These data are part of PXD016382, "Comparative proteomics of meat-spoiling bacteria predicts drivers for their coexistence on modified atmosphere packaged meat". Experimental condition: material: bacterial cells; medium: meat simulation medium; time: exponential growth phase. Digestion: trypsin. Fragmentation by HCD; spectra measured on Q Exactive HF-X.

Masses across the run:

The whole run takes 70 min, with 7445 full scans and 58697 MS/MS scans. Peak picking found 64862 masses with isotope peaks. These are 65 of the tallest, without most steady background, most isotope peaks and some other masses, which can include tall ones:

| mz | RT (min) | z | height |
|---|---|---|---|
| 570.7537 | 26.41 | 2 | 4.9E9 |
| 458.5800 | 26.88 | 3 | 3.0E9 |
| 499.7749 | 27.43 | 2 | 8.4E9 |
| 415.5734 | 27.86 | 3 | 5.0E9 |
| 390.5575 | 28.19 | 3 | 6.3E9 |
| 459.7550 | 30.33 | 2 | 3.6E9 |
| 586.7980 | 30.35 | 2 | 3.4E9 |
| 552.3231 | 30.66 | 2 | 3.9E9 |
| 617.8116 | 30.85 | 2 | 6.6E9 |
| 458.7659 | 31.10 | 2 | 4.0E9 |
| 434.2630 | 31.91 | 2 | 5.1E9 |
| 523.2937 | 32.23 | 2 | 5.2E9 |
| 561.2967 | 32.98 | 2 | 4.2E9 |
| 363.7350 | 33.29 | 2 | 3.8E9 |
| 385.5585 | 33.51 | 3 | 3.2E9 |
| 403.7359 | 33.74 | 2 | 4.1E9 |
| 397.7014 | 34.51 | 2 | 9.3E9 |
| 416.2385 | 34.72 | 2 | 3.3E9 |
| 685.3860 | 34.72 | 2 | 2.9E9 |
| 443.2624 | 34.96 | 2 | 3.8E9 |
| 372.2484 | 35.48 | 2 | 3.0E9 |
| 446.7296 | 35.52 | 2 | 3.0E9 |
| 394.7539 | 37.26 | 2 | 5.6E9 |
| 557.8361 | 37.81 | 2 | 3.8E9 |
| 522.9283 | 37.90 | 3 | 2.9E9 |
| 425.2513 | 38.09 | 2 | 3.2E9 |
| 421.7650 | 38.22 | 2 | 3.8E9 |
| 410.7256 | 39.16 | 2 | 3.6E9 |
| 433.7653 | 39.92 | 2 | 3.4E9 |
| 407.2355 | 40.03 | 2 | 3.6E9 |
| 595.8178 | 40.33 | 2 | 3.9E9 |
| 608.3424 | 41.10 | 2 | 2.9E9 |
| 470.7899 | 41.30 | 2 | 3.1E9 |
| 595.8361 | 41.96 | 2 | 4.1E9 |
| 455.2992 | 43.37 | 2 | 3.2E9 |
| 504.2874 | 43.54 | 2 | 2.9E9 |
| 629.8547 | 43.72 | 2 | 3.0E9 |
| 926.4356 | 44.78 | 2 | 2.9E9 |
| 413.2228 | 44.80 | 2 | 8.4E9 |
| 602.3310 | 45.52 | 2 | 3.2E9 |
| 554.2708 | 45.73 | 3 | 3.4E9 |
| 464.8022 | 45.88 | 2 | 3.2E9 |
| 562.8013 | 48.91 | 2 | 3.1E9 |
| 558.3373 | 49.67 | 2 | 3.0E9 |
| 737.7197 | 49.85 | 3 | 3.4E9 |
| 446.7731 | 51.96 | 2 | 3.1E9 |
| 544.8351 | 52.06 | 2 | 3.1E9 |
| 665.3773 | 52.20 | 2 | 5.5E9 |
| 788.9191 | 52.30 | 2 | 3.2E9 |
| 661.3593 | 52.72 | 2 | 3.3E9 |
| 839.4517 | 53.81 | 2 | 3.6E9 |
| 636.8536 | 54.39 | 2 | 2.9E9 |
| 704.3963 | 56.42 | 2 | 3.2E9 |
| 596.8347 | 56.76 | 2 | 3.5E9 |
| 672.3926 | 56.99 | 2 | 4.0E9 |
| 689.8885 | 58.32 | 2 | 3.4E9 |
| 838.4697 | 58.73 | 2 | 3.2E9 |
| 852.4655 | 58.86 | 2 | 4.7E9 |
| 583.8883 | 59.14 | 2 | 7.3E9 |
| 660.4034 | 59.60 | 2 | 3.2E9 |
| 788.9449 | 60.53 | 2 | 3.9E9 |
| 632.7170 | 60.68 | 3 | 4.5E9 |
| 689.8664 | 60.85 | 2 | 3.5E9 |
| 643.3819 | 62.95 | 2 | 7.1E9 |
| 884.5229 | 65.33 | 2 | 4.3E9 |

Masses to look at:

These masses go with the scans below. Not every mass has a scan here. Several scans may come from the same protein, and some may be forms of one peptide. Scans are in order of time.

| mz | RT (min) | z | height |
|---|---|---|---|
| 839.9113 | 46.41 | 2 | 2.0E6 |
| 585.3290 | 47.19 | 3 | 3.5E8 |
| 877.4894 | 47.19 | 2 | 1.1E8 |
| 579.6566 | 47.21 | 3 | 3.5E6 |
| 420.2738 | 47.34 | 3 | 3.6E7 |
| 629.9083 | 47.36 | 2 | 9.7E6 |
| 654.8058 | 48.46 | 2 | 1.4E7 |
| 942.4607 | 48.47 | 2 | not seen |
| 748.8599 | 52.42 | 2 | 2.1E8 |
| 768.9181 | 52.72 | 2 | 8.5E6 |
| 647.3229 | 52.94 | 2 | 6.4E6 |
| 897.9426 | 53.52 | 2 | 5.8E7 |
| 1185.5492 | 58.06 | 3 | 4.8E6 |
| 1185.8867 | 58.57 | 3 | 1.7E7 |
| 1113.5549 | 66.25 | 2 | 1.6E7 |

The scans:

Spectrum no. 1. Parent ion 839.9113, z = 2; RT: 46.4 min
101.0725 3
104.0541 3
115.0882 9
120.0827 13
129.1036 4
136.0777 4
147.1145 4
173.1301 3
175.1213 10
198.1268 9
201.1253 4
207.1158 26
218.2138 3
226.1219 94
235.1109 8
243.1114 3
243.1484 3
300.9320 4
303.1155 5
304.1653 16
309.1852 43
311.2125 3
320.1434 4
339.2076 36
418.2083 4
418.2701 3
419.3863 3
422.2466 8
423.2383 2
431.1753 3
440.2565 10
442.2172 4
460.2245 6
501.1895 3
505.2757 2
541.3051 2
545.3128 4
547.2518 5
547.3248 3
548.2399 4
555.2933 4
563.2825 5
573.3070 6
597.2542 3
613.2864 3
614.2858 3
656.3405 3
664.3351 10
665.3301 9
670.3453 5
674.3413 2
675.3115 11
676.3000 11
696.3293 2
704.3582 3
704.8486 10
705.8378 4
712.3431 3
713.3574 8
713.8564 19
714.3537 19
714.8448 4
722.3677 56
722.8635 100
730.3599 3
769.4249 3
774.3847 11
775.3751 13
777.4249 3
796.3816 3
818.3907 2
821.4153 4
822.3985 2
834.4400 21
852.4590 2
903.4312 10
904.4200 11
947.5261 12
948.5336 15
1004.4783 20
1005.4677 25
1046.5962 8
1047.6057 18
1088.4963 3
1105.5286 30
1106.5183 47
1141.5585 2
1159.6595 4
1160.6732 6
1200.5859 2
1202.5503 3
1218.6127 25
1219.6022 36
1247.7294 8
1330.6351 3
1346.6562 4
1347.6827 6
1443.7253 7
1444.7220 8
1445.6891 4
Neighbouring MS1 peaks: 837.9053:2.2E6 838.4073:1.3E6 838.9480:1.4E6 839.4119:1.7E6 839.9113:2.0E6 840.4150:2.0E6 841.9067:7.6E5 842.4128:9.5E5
Assignment: SFPQLTTEVQ(+0.98)ENER, 60%; SFPQLTTEVQEN(+0.98)ER, 35%
The doubt is over which residue is modified.
Source protein: Peptidyl-prolyl cis-trans isomerase (BTBSAS_220004, A0A1D2LSK3)
Interpreted peaks (top candidate):
175.1213: y1
304.1653: y2
418.2083: y3
547.2518: y4
676.3000: y5
775.3751: y6
904.4200: y7
1005.4677: y8
1106.5183: y9
1219.6022: y10
674.3413: y11^2+
1444.7220: y12
722.8635: y12^2+
796.3816: y13^2+
235.1109: b2
460.2245: b4
573.3070: b5
1088.4963: y9-18
1202.5503: y10-17
1330.6351: y11-17
665.3301: y11-18^2+
713.8564: y12-18^2+
714.3537: y12-17^2+
442.2172: b4-18
555.2933: b5-18
656.3405: b6-18
207.1158: a2
545.3128: a5
339.2076: internal PQL
440.2565: internal PQLT
541.3051: internal PQLTT
670.3453: internal PQLTTE
101.0725: immonium Q
120.0827: immonium F

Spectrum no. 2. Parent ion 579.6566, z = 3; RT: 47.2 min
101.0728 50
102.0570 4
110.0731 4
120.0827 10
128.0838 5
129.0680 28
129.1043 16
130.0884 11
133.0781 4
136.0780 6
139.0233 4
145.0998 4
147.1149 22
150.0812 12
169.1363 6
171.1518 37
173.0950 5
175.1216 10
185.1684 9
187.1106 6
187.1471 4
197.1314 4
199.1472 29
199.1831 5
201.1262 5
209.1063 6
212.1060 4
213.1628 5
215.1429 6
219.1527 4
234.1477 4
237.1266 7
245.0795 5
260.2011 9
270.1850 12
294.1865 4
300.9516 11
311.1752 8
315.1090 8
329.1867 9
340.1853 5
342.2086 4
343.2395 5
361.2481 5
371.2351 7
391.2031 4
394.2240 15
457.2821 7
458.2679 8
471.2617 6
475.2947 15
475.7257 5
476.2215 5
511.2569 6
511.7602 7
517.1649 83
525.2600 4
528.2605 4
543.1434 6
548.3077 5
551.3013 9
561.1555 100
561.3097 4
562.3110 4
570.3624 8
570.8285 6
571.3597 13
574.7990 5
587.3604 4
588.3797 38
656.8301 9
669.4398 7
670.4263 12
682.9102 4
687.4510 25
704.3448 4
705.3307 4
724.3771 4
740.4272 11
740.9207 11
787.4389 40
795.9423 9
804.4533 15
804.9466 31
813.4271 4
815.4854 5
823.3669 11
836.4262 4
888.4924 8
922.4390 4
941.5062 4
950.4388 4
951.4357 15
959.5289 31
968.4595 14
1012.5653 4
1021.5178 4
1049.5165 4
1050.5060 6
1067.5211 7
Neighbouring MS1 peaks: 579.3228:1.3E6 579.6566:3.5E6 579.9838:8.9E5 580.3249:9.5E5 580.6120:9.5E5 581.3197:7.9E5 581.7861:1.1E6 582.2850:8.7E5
Assignment: none found

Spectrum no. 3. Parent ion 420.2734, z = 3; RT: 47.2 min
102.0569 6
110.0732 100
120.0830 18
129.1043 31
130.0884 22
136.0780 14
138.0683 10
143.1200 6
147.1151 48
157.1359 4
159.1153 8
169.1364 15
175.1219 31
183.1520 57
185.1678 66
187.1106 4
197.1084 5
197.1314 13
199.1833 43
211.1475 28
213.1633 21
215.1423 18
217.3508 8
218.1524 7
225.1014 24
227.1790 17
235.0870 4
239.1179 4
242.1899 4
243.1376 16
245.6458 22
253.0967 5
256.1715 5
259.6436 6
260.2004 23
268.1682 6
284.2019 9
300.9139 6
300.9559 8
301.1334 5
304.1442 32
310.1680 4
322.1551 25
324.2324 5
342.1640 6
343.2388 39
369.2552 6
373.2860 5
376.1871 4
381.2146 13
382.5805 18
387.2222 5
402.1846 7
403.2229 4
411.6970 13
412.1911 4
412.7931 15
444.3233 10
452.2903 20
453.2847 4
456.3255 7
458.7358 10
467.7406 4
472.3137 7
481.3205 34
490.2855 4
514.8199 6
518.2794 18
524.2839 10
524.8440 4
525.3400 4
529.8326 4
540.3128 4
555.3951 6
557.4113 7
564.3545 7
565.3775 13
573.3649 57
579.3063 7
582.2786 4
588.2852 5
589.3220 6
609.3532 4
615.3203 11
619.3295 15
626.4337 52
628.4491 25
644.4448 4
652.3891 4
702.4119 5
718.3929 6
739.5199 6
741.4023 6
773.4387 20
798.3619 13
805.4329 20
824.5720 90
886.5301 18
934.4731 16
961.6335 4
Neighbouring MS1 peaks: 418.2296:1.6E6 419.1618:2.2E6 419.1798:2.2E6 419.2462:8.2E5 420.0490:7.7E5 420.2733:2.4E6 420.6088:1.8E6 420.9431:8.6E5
Assignment: IPSHPVALAILK, 99%
Source protein: Threonylcarbamoyl-AMP synthase (CNY62_06860, A0A1D2LBU3)
Interpreted peaks:
147.1151: y1
260.2004: y2
373.2860: y3
444.3233: y4
557.4113: y5
628.4491: y6
824.5720: y8
412.7931: y8^2+
961.6335: y9
481.3205: y9^2+
573.3649: y11^2+
382.5805: y11^3+
211.1475: b2
886.5301: b9
129.1043: y1-18
130.0884: y1-17
242.1899: y2-18
564.3545: y11-18^2+
183.1520: a2
256.1715: internal ALA
268.1682: internal PVA
284.2019: internal VAL
304.1442: internal PSH-18
322.1551: internal PSH
369.2552: internal ALAI
452.2903: internal PVALA
518.2794: internal PSHPV
565.3775: internal PVALAI
589.3220: internal PSHPVA
110.0732: immonium H

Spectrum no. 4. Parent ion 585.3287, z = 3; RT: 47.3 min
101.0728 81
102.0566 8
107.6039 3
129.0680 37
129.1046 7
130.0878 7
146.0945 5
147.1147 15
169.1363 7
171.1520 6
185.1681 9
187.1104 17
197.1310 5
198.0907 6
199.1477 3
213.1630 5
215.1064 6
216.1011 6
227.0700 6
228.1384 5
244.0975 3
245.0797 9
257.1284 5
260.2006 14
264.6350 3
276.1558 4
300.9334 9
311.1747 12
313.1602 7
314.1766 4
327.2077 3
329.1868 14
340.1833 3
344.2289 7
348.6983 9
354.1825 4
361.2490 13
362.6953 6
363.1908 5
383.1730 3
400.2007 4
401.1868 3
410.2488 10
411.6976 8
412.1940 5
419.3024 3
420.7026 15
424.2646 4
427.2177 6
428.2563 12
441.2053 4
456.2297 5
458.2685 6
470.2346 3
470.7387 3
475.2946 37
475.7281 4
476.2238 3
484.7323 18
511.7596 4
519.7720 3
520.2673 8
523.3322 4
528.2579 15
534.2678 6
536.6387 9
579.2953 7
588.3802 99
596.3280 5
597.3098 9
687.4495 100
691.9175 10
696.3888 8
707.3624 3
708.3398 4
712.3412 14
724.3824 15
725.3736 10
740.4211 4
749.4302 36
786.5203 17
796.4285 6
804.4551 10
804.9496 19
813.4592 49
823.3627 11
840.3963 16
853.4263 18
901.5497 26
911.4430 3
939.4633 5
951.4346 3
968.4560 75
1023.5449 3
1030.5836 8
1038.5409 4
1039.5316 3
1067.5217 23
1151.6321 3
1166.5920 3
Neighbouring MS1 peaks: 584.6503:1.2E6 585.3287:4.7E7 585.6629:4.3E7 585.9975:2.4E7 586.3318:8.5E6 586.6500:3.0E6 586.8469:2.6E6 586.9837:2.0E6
Assignment: GAQDRPVEDVVINTIK, 99%
Source protein: Peptidyl-prolyl cis-trans isomerase (BTBSAS_220004, A0A1D2LSK3)
Interpreted peaks:
147.1147: y1
260.2006: y2
361.2490: y3
475.2946: y4
588.3802: y5
687.4495: y6
344.2289: y6^2+
786.5203: y7
901.5497: y8
1030.5836: y9
691.9175: y12^2+
749.4302: y13^2+
813.4592: y14^2+
129.0680: b2
257.1284: b3
528.2579: b5
264.6350: b5^2+
313.1602: b6^2+
724.3824: b7
362.6953: b7^2+
853.4263: b8
427.2177: b8^2+
968.4560: b9
484.7323: b9^2+
1067.5217: b10
534.2678: b10^2+
1166.5920: b11
129.1046: y1-18
130.0878: y1-17
458.2685: y4-17
740.4211: y13-18^2+
804.4551: y14-18^2+
804.9496: y14-17^2+
707.3624: b7-17
354.1825: b7-17^2+
951.4346: b9-17
475.7281: b9-18^2+
476.2238: b9-17^2+
101.0728: a2
696.3888: a7
1039.5316: a10
169.1363: internal PV-28
171.1520: internal VV-28
185.1681: internal VI-28
187.1104: internal DV-28
197.1310: internal PV
198.0907: internal NT-18
199.1477: internal VV
213.1630: internal VI
215.1064: internal DV
216.1011: internal NT
227.0700: internal ED-18
228.1384: internal IN
244.0975: internal QD
245.0797: internal ED
311.1747: internal INT-18
314.1766: internal DVV
327.2077: internal VIN
329.1868: internal INT
400.2007: internal QDR
428.2563: internal VINT
441.2053: internal PVED
102.0566: immonium E

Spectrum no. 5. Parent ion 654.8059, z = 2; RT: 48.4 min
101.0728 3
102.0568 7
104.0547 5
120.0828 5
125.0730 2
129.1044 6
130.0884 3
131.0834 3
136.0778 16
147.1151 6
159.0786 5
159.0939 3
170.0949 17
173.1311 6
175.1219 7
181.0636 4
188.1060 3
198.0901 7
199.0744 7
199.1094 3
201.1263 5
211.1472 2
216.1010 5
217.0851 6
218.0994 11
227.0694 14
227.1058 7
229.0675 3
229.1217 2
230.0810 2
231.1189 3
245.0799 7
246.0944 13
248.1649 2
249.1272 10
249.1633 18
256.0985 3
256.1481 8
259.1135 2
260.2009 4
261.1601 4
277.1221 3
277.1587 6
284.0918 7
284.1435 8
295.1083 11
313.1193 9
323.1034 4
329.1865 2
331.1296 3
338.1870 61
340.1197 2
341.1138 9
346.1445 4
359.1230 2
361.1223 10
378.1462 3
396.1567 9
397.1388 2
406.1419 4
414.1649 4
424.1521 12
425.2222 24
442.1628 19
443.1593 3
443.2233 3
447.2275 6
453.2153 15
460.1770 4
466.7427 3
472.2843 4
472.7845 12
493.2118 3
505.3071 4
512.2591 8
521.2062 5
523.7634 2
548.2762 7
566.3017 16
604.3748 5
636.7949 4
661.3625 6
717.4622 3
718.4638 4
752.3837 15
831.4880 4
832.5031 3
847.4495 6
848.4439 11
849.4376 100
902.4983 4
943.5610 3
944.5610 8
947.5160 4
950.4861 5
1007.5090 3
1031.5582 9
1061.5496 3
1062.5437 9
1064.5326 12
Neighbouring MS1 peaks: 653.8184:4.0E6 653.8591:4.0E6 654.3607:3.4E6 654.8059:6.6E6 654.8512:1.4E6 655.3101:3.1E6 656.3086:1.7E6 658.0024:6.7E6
Assignment: EN(+0.98)GGTPWLDYR, 98%
Source protein: Peptidyl-prolyl cis-trans isomerase (BTBSAS_220004, A0A1D2LSK3)
Interpreted peaks:
175.1219: y1
338.1870: y2
453.2153: y3
566.3017: y4
752.3837: y5
849.4376: y6
425.2222: y6^2+
950.4861: y7
1007.5090: y8
1064.5326: y9
245.0799: b2
359.1230: b4
460.1770: b5
466.7427: y7-18^2+
523.7634: y9-18^2+
227.0694: b2-18
284.0918: b3-18
341.1138: b4-18
442.1628: b5-18
102.0568: a1
217.0851: a2
331.1296: a4
131.0834: internal GT-28
159.0786: internal GT
198.0901: internal GGT-18
199.1094: internal TP
201.1263: internal LD-28
216.1010: internal GGT
229.1217: internal LD
230.0810: internal N(+0.98)GG
256.1481: internal PW-28
284.1435: internal PW
512.2591: internal PWLD
136.0778: immonium Y
159.0939: immonium W

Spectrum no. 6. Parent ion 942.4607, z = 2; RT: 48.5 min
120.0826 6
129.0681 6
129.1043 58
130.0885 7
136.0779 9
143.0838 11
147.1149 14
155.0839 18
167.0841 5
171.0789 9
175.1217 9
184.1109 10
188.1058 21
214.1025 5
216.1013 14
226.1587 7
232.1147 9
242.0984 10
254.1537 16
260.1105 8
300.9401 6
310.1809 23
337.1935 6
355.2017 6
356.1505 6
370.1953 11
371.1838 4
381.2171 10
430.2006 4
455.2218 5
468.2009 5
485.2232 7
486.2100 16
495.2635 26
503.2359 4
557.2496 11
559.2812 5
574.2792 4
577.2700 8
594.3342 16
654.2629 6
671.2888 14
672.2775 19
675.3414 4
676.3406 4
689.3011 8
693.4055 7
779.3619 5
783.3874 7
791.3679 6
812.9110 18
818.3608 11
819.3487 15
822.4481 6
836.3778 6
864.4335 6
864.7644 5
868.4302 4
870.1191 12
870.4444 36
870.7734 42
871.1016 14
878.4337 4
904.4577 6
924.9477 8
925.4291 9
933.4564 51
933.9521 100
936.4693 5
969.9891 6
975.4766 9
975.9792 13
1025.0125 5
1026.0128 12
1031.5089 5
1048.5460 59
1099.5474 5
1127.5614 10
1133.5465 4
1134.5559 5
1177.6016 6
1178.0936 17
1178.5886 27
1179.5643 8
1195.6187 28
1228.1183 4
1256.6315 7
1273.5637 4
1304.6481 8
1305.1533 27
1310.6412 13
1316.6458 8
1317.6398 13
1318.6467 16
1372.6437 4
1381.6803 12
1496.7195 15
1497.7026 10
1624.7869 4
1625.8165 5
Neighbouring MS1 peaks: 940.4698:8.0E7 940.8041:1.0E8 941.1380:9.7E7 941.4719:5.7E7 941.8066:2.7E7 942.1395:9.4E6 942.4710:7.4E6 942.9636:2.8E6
Assignment: QMKDADFPEEVVNAYK, 99%
Source protein: Peptidyl-prolyl cis-trans isomerase (BTBSAS_220004, A0A1D2LSK3)
Interpreted peaks:
147.1149: y1
310.1809: y2
381.2171: y3
495.2635: y4
594.3342: y5
693.4055: y6
822.4481: y7
1048.5460: y9
1195.6187: y10
1310.6412: y11
1381.6803: y12
1496.7195: y13
812.9110: y14^2+
878.4337: y15^2+
260.1105: b2
503.2359: b4
574.2792: b5
689.3011: b6
836.3778: b7
129.1043: y1-18
130.0885: y1-17
1031.5089: y9-17
1177.6016: y10-18
1178.5886: y10-17
242.0984: b2-18
370.1953: b3-18
371.1838: b3-17
485.2232: b4-18
486.2100: b4-17
557.2496: b5-17
671.2888: b6-18
672.2775: b6-17
818.3608: b7-18
819.3487: b7-17
1273.5637: b11-17
1372.6437: b12-17
779.3619: b14-17^2+
232.1147: a2
933.4564: precursor-18^2+
933.9521: precursor-17^2+
356.1505: internal PEE
430.2006: internal KDAD
455.2218: internal PEEV
120.0826: immonium F
136.0779: immonium Y

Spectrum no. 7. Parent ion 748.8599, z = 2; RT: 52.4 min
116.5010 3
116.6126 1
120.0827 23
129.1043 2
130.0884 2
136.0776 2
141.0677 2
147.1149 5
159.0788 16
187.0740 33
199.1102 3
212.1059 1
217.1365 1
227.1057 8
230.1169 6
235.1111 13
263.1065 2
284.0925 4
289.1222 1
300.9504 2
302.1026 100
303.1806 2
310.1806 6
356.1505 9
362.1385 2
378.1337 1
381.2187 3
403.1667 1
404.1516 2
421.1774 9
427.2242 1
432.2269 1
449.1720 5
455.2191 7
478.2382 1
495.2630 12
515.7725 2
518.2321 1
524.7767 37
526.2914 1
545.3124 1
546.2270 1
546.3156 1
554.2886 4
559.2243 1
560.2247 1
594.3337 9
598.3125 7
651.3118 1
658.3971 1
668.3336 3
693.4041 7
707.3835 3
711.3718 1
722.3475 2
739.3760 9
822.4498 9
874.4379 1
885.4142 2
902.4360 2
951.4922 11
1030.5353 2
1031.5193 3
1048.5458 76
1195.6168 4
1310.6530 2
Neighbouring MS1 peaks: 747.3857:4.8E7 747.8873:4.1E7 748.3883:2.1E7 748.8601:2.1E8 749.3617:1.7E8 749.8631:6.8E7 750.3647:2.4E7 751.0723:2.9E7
Compared with scan 6, this peptide measures about 387.20 Da lighter. Shared peaks include that scan's y3, y4, y5, y6, y7, y9, y10 and y11. Moved by the same mass: that scan's b5 to 187.0740 (b2 here), b6 to 302.1026 (b3 here), b7 to 449.1720 (b4 here).
Assignment: DADFPEEVVNAYK, 99%
Source protein: Peptidyl-prolyl cis-trans isomerase (BTBSAS_220004, A0A1D2LSK3)
Interpreted peaks:
147.1149: y1
310.1806: y2
381.2187: y3
495.2630: y4
594.3337: y5
693.4041: y6
822.4498: y7
951.4922: y8
1048.5458: y9
524.7767: y9^2+
1195.6168: y10
598.3125: y10^2+
1310.6530: y11
187.0740: b2
302.1026: b3
449.1720: b4
546.2270: b5
129.1043: y1-18
130.0884: y1-17
478.2382: y4-17
1030.5353: y9-18
1031.5193: y9-17
515.7725: y9-18^2+
284.0925: b3-18
159.0788: a2
421.1774: a4
518.2321: a5
199.1102: internal PE-28
227.1057: internal PE
235.1111: internal AY
263.1065: internal DF
356.1505: internal PEE
455.2191: internal PEEV
554.2886: internal PEEVV
668.3336: internal PEEVVN
120.0827: immonium F
136.0776: immonium Y

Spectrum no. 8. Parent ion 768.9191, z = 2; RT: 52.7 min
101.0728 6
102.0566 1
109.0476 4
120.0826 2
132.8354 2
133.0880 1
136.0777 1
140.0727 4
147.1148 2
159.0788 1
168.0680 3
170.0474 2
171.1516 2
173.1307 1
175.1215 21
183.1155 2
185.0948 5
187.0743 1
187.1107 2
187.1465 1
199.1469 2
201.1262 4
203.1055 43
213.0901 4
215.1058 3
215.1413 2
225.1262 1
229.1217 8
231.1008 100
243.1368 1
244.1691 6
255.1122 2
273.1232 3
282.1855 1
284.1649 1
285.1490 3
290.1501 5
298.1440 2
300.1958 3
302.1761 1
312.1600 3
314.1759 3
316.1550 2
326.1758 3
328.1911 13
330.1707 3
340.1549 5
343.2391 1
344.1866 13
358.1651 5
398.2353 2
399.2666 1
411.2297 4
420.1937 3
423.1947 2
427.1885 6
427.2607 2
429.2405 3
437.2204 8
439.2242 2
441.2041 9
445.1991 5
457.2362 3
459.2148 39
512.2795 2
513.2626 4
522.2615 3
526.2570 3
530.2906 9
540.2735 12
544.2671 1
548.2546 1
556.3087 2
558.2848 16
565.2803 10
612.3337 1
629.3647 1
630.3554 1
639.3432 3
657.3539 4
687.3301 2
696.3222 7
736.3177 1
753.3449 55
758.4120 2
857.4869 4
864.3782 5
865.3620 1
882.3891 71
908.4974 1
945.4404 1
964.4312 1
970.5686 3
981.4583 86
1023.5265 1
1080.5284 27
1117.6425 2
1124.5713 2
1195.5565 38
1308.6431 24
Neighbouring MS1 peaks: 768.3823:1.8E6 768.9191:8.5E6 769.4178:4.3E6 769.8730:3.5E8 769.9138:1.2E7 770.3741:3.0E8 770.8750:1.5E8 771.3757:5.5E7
Assignment: GSQFFIVQASEVPK, 65%; another sequence or form, 35%
Source protein: Peptidyl-prolyl cis-trans isomerase (BTBSAS_220004, A0A1D2LSK3), if the peptide is right
Interpreted peaks:
147.1148: y1
244.1691: y2
343.2391: y3
630.3554: y6
758.4120: y7
857.4869: y8
970.5686: y9
1117.6425: y10
273.1232: b3
420.1937: b4
255.1122: b3-18
101.0728: immonium Q
102.0566: immonium E
120.0826: immonium F

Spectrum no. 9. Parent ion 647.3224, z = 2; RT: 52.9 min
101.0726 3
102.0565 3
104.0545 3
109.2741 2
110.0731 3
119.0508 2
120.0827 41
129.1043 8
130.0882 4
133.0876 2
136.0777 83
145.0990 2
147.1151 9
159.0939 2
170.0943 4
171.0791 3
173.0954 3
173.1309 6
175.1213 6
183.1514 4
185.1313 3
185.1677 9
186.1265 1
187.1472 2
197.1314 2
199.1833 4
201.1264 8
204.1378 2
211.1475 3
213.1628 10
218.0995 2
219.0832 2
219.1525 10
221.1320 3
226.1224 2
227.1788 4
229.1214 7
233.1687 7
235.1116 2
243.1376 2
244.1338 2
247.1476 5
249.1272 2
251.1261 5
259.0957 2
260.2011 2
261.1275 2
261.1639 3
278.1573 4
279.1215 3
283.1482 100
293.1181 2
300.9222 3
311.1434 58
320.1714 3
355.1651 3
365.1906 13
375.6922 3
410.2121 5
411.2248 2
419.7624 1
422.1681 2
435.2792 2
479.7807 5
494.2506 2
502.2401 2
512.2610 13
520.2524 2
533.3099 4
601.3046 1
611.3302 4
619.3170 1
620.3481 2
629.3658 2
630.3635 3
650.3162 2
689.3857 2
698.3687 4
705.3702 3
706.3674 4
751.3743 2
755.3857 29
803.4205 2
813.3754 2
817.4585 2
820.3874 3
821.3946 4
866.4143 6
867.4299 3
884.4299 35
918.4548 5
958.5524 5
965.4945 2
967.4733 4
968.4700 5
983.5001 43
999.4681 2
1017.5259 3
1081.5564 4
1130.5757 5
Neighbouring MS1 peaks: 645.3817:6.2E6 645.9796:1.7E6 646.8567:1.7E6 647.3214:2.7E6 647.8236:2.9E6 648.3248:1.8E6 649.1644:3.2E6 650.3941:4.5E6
Assignment: YFVEGSVFSMK, 99%
Source protein: LURP-one-related family protein (BTBSAS_50106, A0A2X0QYX1)
Interpreted peaks:
147.1151: y1
278.1573: y2
365.1906: y3
512.2610: y4
611.3302: y5
698.3687: y6
755.3857: y7
884.4299: y8
983.5001: y9
1130.5757: y10
311.1434: b2
410.2121: b3
129.1043: y1-18
130.0882: y1-17
261.1275: y2-17
494.2506: y4-18
866.4143: y8-18
965.4945: y9-18
283.1482: a2
201.1264: internal VE-28
219.0832: internal SM
219.1525: internal FV-28
226.1224: internal GSV-18
229.1214: internal VE
235.1116: internal FS
244.1338: internal GSV
247.1476: internal FV
102.0565: immonium E
104.0545: immonium M
120.0827: immonium F
136.0777: immonium Y

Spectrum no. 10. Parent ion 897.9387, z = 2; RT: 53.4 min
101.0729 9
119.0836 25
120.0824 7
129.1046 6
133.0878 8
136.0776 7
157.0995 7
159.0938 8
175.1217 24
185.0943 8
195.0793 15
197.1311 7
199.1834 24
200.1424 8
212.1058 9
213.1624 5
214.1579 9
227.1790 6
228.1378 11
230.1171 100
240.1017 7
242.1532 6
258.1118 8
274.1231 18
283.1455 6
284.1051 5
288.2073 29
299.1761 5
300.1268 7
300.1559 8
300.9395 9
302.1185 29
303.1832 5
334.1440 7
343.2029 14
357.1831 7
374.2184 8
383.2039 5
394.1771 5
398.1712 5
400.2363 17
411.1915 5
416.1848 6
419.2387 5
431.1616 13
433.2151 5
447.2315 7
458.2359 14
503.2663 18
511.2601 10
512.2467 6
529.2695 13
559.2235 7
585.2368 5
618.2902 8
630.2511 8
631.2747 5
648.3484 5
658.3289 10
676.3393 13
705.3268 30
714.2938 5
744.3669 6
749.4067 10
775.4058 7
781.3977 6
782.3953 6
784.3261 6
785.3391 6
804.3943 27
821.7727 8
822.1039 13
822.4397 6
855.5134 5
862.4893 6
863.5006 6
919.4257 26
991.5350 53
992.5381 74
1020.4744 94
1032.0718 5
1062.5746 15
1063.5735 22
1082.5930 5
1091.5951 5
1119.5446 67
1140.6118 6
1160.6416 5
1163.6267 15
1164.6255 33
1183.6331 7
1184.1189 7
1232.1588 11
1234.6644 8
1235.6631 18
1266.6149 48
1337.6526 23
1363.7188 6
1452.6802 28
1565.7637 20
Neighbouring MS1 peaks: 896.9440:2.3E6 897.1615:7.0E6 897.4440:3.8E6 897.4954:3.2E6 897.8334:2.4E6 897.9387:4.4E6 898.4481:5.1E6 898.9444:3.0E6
Assignment: TQLDAFVTDVSDEAQR, 99%
Source protein: Threonylcarbamoyl-AMP synthase (CNY62_06860, A0A1D2LBU3)
Interpreted peaks:
175.1217: y1
303.1832: y2
374.2184: y3
503.2663: y4
618.2902: y5
705.3268: y6
804.3943: y7
919.4257: y8
1020.4744: y9
1119.5446: y10
1266.6149: y11
1337.6526: y12
1452.6802: y13
1565.7637: y14
230.1171: b2
343.2029: b3
458.2359: b4
529.2695: b5
676.3393: b6
775.4058: b7
212.1058: b2-18
511.2601: b5-18
512.2467: b5-17
658.3289: b6-18
648.3484: a6
214.1579: internal QL-28
242.1532: internal QL
334.1440: internal DAF
357.1831: internal QLD
433.2151: internal DAFV
447.2315: internal LDAF
101.0729: immonium Q
120.0824: immonium F

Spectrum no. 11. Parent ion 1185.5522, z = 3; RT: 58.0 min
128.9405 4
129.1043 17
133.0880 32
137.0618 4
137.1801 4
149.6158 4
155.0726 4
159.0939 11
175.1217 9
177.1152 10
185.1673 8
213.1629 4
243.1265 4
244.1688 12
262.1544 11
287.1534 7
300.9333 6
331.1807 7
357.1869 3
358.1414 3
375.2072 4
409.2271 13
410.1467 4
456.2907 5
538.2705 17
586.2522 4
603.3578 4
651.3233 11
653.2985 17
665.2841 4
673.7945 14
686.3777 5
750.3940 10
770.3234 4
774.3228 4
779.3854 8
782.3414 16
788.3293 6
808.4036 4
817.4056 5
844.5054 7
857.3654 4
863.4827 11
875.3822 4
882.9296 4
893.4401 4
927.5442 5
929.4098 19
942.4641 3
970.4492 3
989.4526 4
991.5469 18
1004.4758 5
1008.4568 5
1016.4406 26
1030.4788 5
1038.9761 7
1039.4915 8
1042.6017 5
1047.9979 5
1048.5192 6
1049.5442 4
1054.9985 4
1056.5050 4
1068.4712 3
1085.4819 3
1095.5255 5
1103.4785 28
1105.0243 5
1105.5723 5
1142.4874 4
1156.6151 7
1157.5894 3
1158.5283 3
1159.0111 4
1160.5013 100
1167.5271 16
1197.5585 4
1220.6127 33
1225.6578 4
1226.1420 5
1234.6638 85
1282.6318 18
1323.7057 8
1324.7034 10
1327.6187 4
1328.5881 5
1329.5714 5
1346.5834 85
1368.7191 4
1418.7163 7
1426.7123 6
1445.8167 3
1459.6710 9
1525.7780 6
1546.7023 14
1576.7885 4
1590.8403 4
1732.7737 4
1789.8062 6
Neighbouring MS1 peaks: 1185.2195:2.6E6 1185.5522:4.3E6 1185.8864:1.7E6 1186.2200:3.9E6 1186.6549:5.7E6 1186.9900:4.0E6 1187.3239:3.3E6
Assignment: VIKDFM(+15.99)LQGGDPTGTGMGGESIWGSSFEDEFSR picked at isotope +1, 99%
Source protein: Peptidyl-prolyl cis-trans isomerase (BTBSAS_220004, A0A1D2LSK3)
Interpreted peaks:
175.1217: y1
262.1544: y2
409.2271: y3
538.2705: y4
653.2985: y5
782.3414: y6
929.4098: y7
1016.4406: y8
1103.4785: y9
1160.5013: y10
1346.5834: y11
673.7945: y11^2+
1459.6710: y12
1546.7023: y13
1732.7737: y15
1789.8062: y16
1068.4712: y20^2+
1167.5271: y22^2+
213.1629: b2
456.2907: b4
603.3578: b5
750.3940: b6
863.4827: b7
991.5469: b8
1220.6127: b11
1418.7163: b13
1576.7885: b15
817.4056: b16^2+
882.9296: b17^2+
1004.4758: b20^2+
1047.9979: b21^2+
1142.4874: y10-18
665.2841: y11-17^2+
1159.0111: y22-17^2+
927.5442: b8-64
1156.6151: b11-64
808.4036: b16-18^2+
1038.9761: b21-18^2+
1095.5255: b22-18^2+
185.1673: a2
358.1414: internal QGGD
410.1467: internal DFM(+15.99)
159.0939: immonium W

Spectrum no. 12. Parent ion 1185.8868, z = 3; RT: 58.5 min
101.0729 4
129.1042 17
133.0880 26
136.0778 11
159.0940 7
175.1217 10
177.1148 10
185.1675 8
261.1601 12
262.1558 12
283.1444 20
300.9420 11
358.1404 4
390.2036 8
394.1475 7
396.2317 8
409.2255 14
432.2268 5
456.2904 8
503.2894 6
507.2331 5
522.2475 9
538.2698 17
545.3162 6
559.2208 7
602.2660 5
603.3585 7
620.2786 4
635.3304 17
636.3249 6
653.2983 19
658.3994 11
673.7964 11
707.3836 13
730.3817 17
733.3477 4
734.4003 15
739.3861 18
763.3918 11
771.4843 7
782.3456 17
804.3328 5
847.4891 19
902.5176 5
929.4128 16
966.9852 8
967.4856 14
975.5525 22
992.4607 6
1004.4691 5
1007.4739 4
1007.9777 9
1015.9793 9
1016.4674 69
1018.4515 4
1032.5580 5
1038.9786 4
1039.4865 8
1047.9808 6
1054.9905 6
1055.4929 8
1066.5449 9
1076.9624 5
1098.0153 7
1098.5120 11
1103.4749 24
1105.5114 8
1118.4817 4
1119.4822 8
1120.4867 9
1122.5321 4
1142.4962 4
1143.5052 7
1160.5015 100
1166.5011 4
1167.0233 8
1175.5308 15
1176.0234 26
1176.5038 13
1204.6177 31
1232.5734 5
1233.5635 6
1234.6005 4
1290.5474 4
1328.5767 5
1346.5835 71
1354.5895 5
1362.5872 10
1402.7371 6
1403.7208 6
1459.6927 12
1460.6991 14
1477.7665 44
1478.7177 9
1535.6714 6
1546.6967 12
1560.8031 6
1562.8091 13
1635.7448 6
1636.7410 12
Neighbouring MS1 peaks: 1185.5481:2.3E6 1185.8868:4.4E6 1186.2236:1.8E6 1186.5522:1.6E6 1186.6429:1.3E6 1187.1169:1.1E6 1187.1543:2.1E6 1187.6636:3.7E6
Assignment: VIKDFMLQGGDPTGTGM(+15.99)GGESIWGSSFEDEFSR picked at isotope +2, 99%
Source protein: Peptidyl-prolyl cis-trans isomerase (BTBSAS_220004, A0A1D2LSK3)
Interpreted peaks:
175.1217: y1
262.1558: y2
409.2255: y3
538.2698: y4
653.2983: y5
782.3456: y6
929.4128: y7
1103.4749: y9
1160.5015: y10
1346.5835: y11
673.7964: y11^2+
1459.6927: y12
1546.6967: y13
1175.5308: y22^2+
456.2904: b4
603.3585: b5
734.4003: b6
847.4891: b7
975.5525: b8
1032.5580: b9
1204.6177: b11
1402.7371: b13
730.3817: b14^2+
1560.8031: b15
1004.4691: b20^2+
1047.9808: b21^2+
1142.4962: y10-18
1328.5767: y11-18
1118.4817: y21-17^2+
1166.5011: y22-18^2+
1038.9786: b21-18^2+
1039.4865: b21-17^2+
185.1675: a2
358.1404: internal QGGD
394.1475: internal DFM
507.2331: internal DFML
522.2475: internal KDFM
101.0729: immonium Q
159.0940: immonium W
1143.5052: y10-18 M+1
1176.0234: y22^2+ M+1
1460.6991: y12 M+1

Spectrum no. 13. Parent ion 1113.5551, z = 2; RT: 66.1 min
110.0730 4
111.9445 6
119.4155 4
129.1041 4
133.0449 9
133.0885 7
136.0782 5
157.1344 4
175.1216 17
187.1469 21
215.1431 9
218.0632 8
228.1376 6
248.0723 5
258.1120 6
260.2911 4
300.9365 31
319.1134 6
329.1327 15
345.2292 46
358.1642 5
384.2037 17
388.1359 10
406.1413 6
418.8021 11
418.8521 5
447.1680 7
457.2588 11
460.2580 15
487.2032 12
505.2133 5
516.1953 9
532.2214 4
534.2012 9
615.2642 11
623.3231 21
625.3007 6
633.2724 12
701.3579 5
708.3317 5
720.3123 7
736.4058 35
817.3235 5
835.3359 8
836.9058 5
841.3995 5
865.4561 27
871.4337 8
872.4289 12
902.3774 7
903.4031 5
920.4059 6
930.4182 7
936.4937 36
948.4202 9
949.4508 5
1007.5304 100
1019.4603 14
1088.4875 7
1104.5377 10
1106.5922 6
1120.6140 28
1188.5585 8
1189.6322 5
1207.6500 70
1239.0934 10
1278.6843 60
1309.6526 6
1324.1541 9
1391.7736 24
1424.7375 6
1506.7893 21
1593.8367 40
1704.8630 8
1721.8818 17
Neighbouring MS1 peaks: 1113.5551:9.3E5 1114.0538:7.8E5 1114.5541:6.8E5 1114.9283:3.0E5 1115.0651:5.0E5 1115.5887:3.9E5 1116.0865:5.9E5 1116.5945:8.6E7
Assignment: VSC(+57.02)GTQSDLASIAAELYDGLR, 99%
Source protein: Threonylcarbamoyl-AMP synthase (CNY62_06860, A0A1D2LBU3)
Interpreted peaks:
175.1216: y1
345.2292: y3
460.2580: y4
623.3231: y5
736.4058: y6
865.4561: y7
936.4937: y8
1007.5304: y9
1120.6140: y10
1207.6500: y11
1278.6843: y12
1391.7736: y13
1506.7893: y14
1593.8367: y15
1721.8818: y16
505.2133: b5
633.2724: b6
720.3123: b7
835.3359: b8
948.4202: b9
1019.4603: b10
1189.6322: y11-18
1704.8630: y16-17
329.1327: b3-18
487.2032: b5-18
615.2642: b6-18
817.3235: b8-18
930.4182: b9-18
1088.4875: b11-18
1104.5377: precursor-18^2+
218.0632: internal C(+57.02)G
248.0723: internal SC(+57.02)
319.1134: internal C(+57.02)GT
406.1413: internal SC(+57.02)GT
133.0449: immonium C(cam)
136.0782: immonium Y

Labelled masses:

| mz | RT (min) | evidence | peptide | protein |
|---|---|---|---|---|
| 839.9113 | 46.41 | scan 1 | SFPQLTTEVQ(+0.98)ENER (site uncertain) | Peptidyl-prolyl cis-trans isomerase (A0A1D2LSK3) |
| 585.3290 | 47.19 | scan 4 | GAQDRPVEDVVINTIK | Peptidyl-prolyl cis-trans isomerase (A0A1D2LSK3) |
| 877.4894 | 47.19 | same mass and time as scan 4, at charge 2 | GAQDRPVEDVVINTIK | Peptidyl-prolyl cis-trans isomerase (A0A1D2LSK3) |
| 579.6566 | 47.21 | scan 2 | unlabelled | - |
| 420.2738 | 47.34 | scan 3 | IPSHPVALAILK | Threonylcarbamoyl-AMP synthase (A0A1D2LBU3) |
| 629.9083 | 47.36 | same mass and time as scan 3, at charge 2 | IPSHPVALAILK | Threonylcarbamoyl-AMP synthase (A0A1D2LBU3) |
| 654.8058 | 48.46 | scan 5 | EN(+0.98)GGTPWLDYR | Peptidyl-prolyl cis-trans isomerase (A0A1D2LSK3) |
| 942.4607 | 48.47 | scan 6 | QMKDADFPEEVVNAYK | Peptidyl-prolyl cis-trans isomerase (A0A1D2LSK3) |
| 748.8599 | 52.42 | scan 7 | DADFPEEVVNAYK | Peptidyl-prolyl cis-trans isomerase (A0A1D2LSK3) |
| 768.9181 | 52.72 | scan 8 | GSQFFIVQASEVPK (uncertain) | Peptidyl-prolyl cis-trans isomerase (A0A1D2LSK3), if the peptide is right |
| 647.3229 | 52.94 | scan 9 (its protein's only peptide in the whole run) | YFVEGSVFSMK | LURP-one-related family protein (A0A2X0QYX1) (rests on one peptide) |
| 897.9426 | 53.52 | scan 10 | TQLDAFVTDVSDEAQR | Threonylcarbamoyl-AMP synthase (A0A1D2LBU3) |
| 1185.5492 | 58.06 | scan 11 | VIKDFM(+15.99)LQGGDPTGTGMGGESIWGSSFEDEFSR picked at isotope +1 | Peptidyl-prolyl cis-trans isomerase (A0A1D2LSK3) |
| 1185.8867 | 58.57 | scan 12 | VIKDFMLQGGDPTGTGM(+15.99)GGESIWGSSFEDEFSR picked at isotope +2 | Peptidyl-prolyl cis-trans isomerase (A0A1D2LSK3) |
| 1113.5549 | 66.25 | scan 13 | VSC(+57.02)GTQSDLASIAAELYDGLR | Threonylcarbamoyl-AMP synthase (A0A1D2LBU3) |

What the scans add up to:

- Scans 1, 4, 5, 6, 7, 11 and 12: 6 peptides of Peptidyl-prolyl cis-trans isomerase (BTBSAS_220004, A0A1D2LSK3). These scans cover residues 2-15, 59-91, 129-155 and 178-193 of its 196 residues. Scan 8 may belong here too.
- Scans 3, 10 and 13: 3 peptides of Threonylcarbamoyl-AMP synthase (CNY62_06860, A0A1D2LBU3). These scans cover residues 75-90, 126-137 and 286-306 of its 349 residues.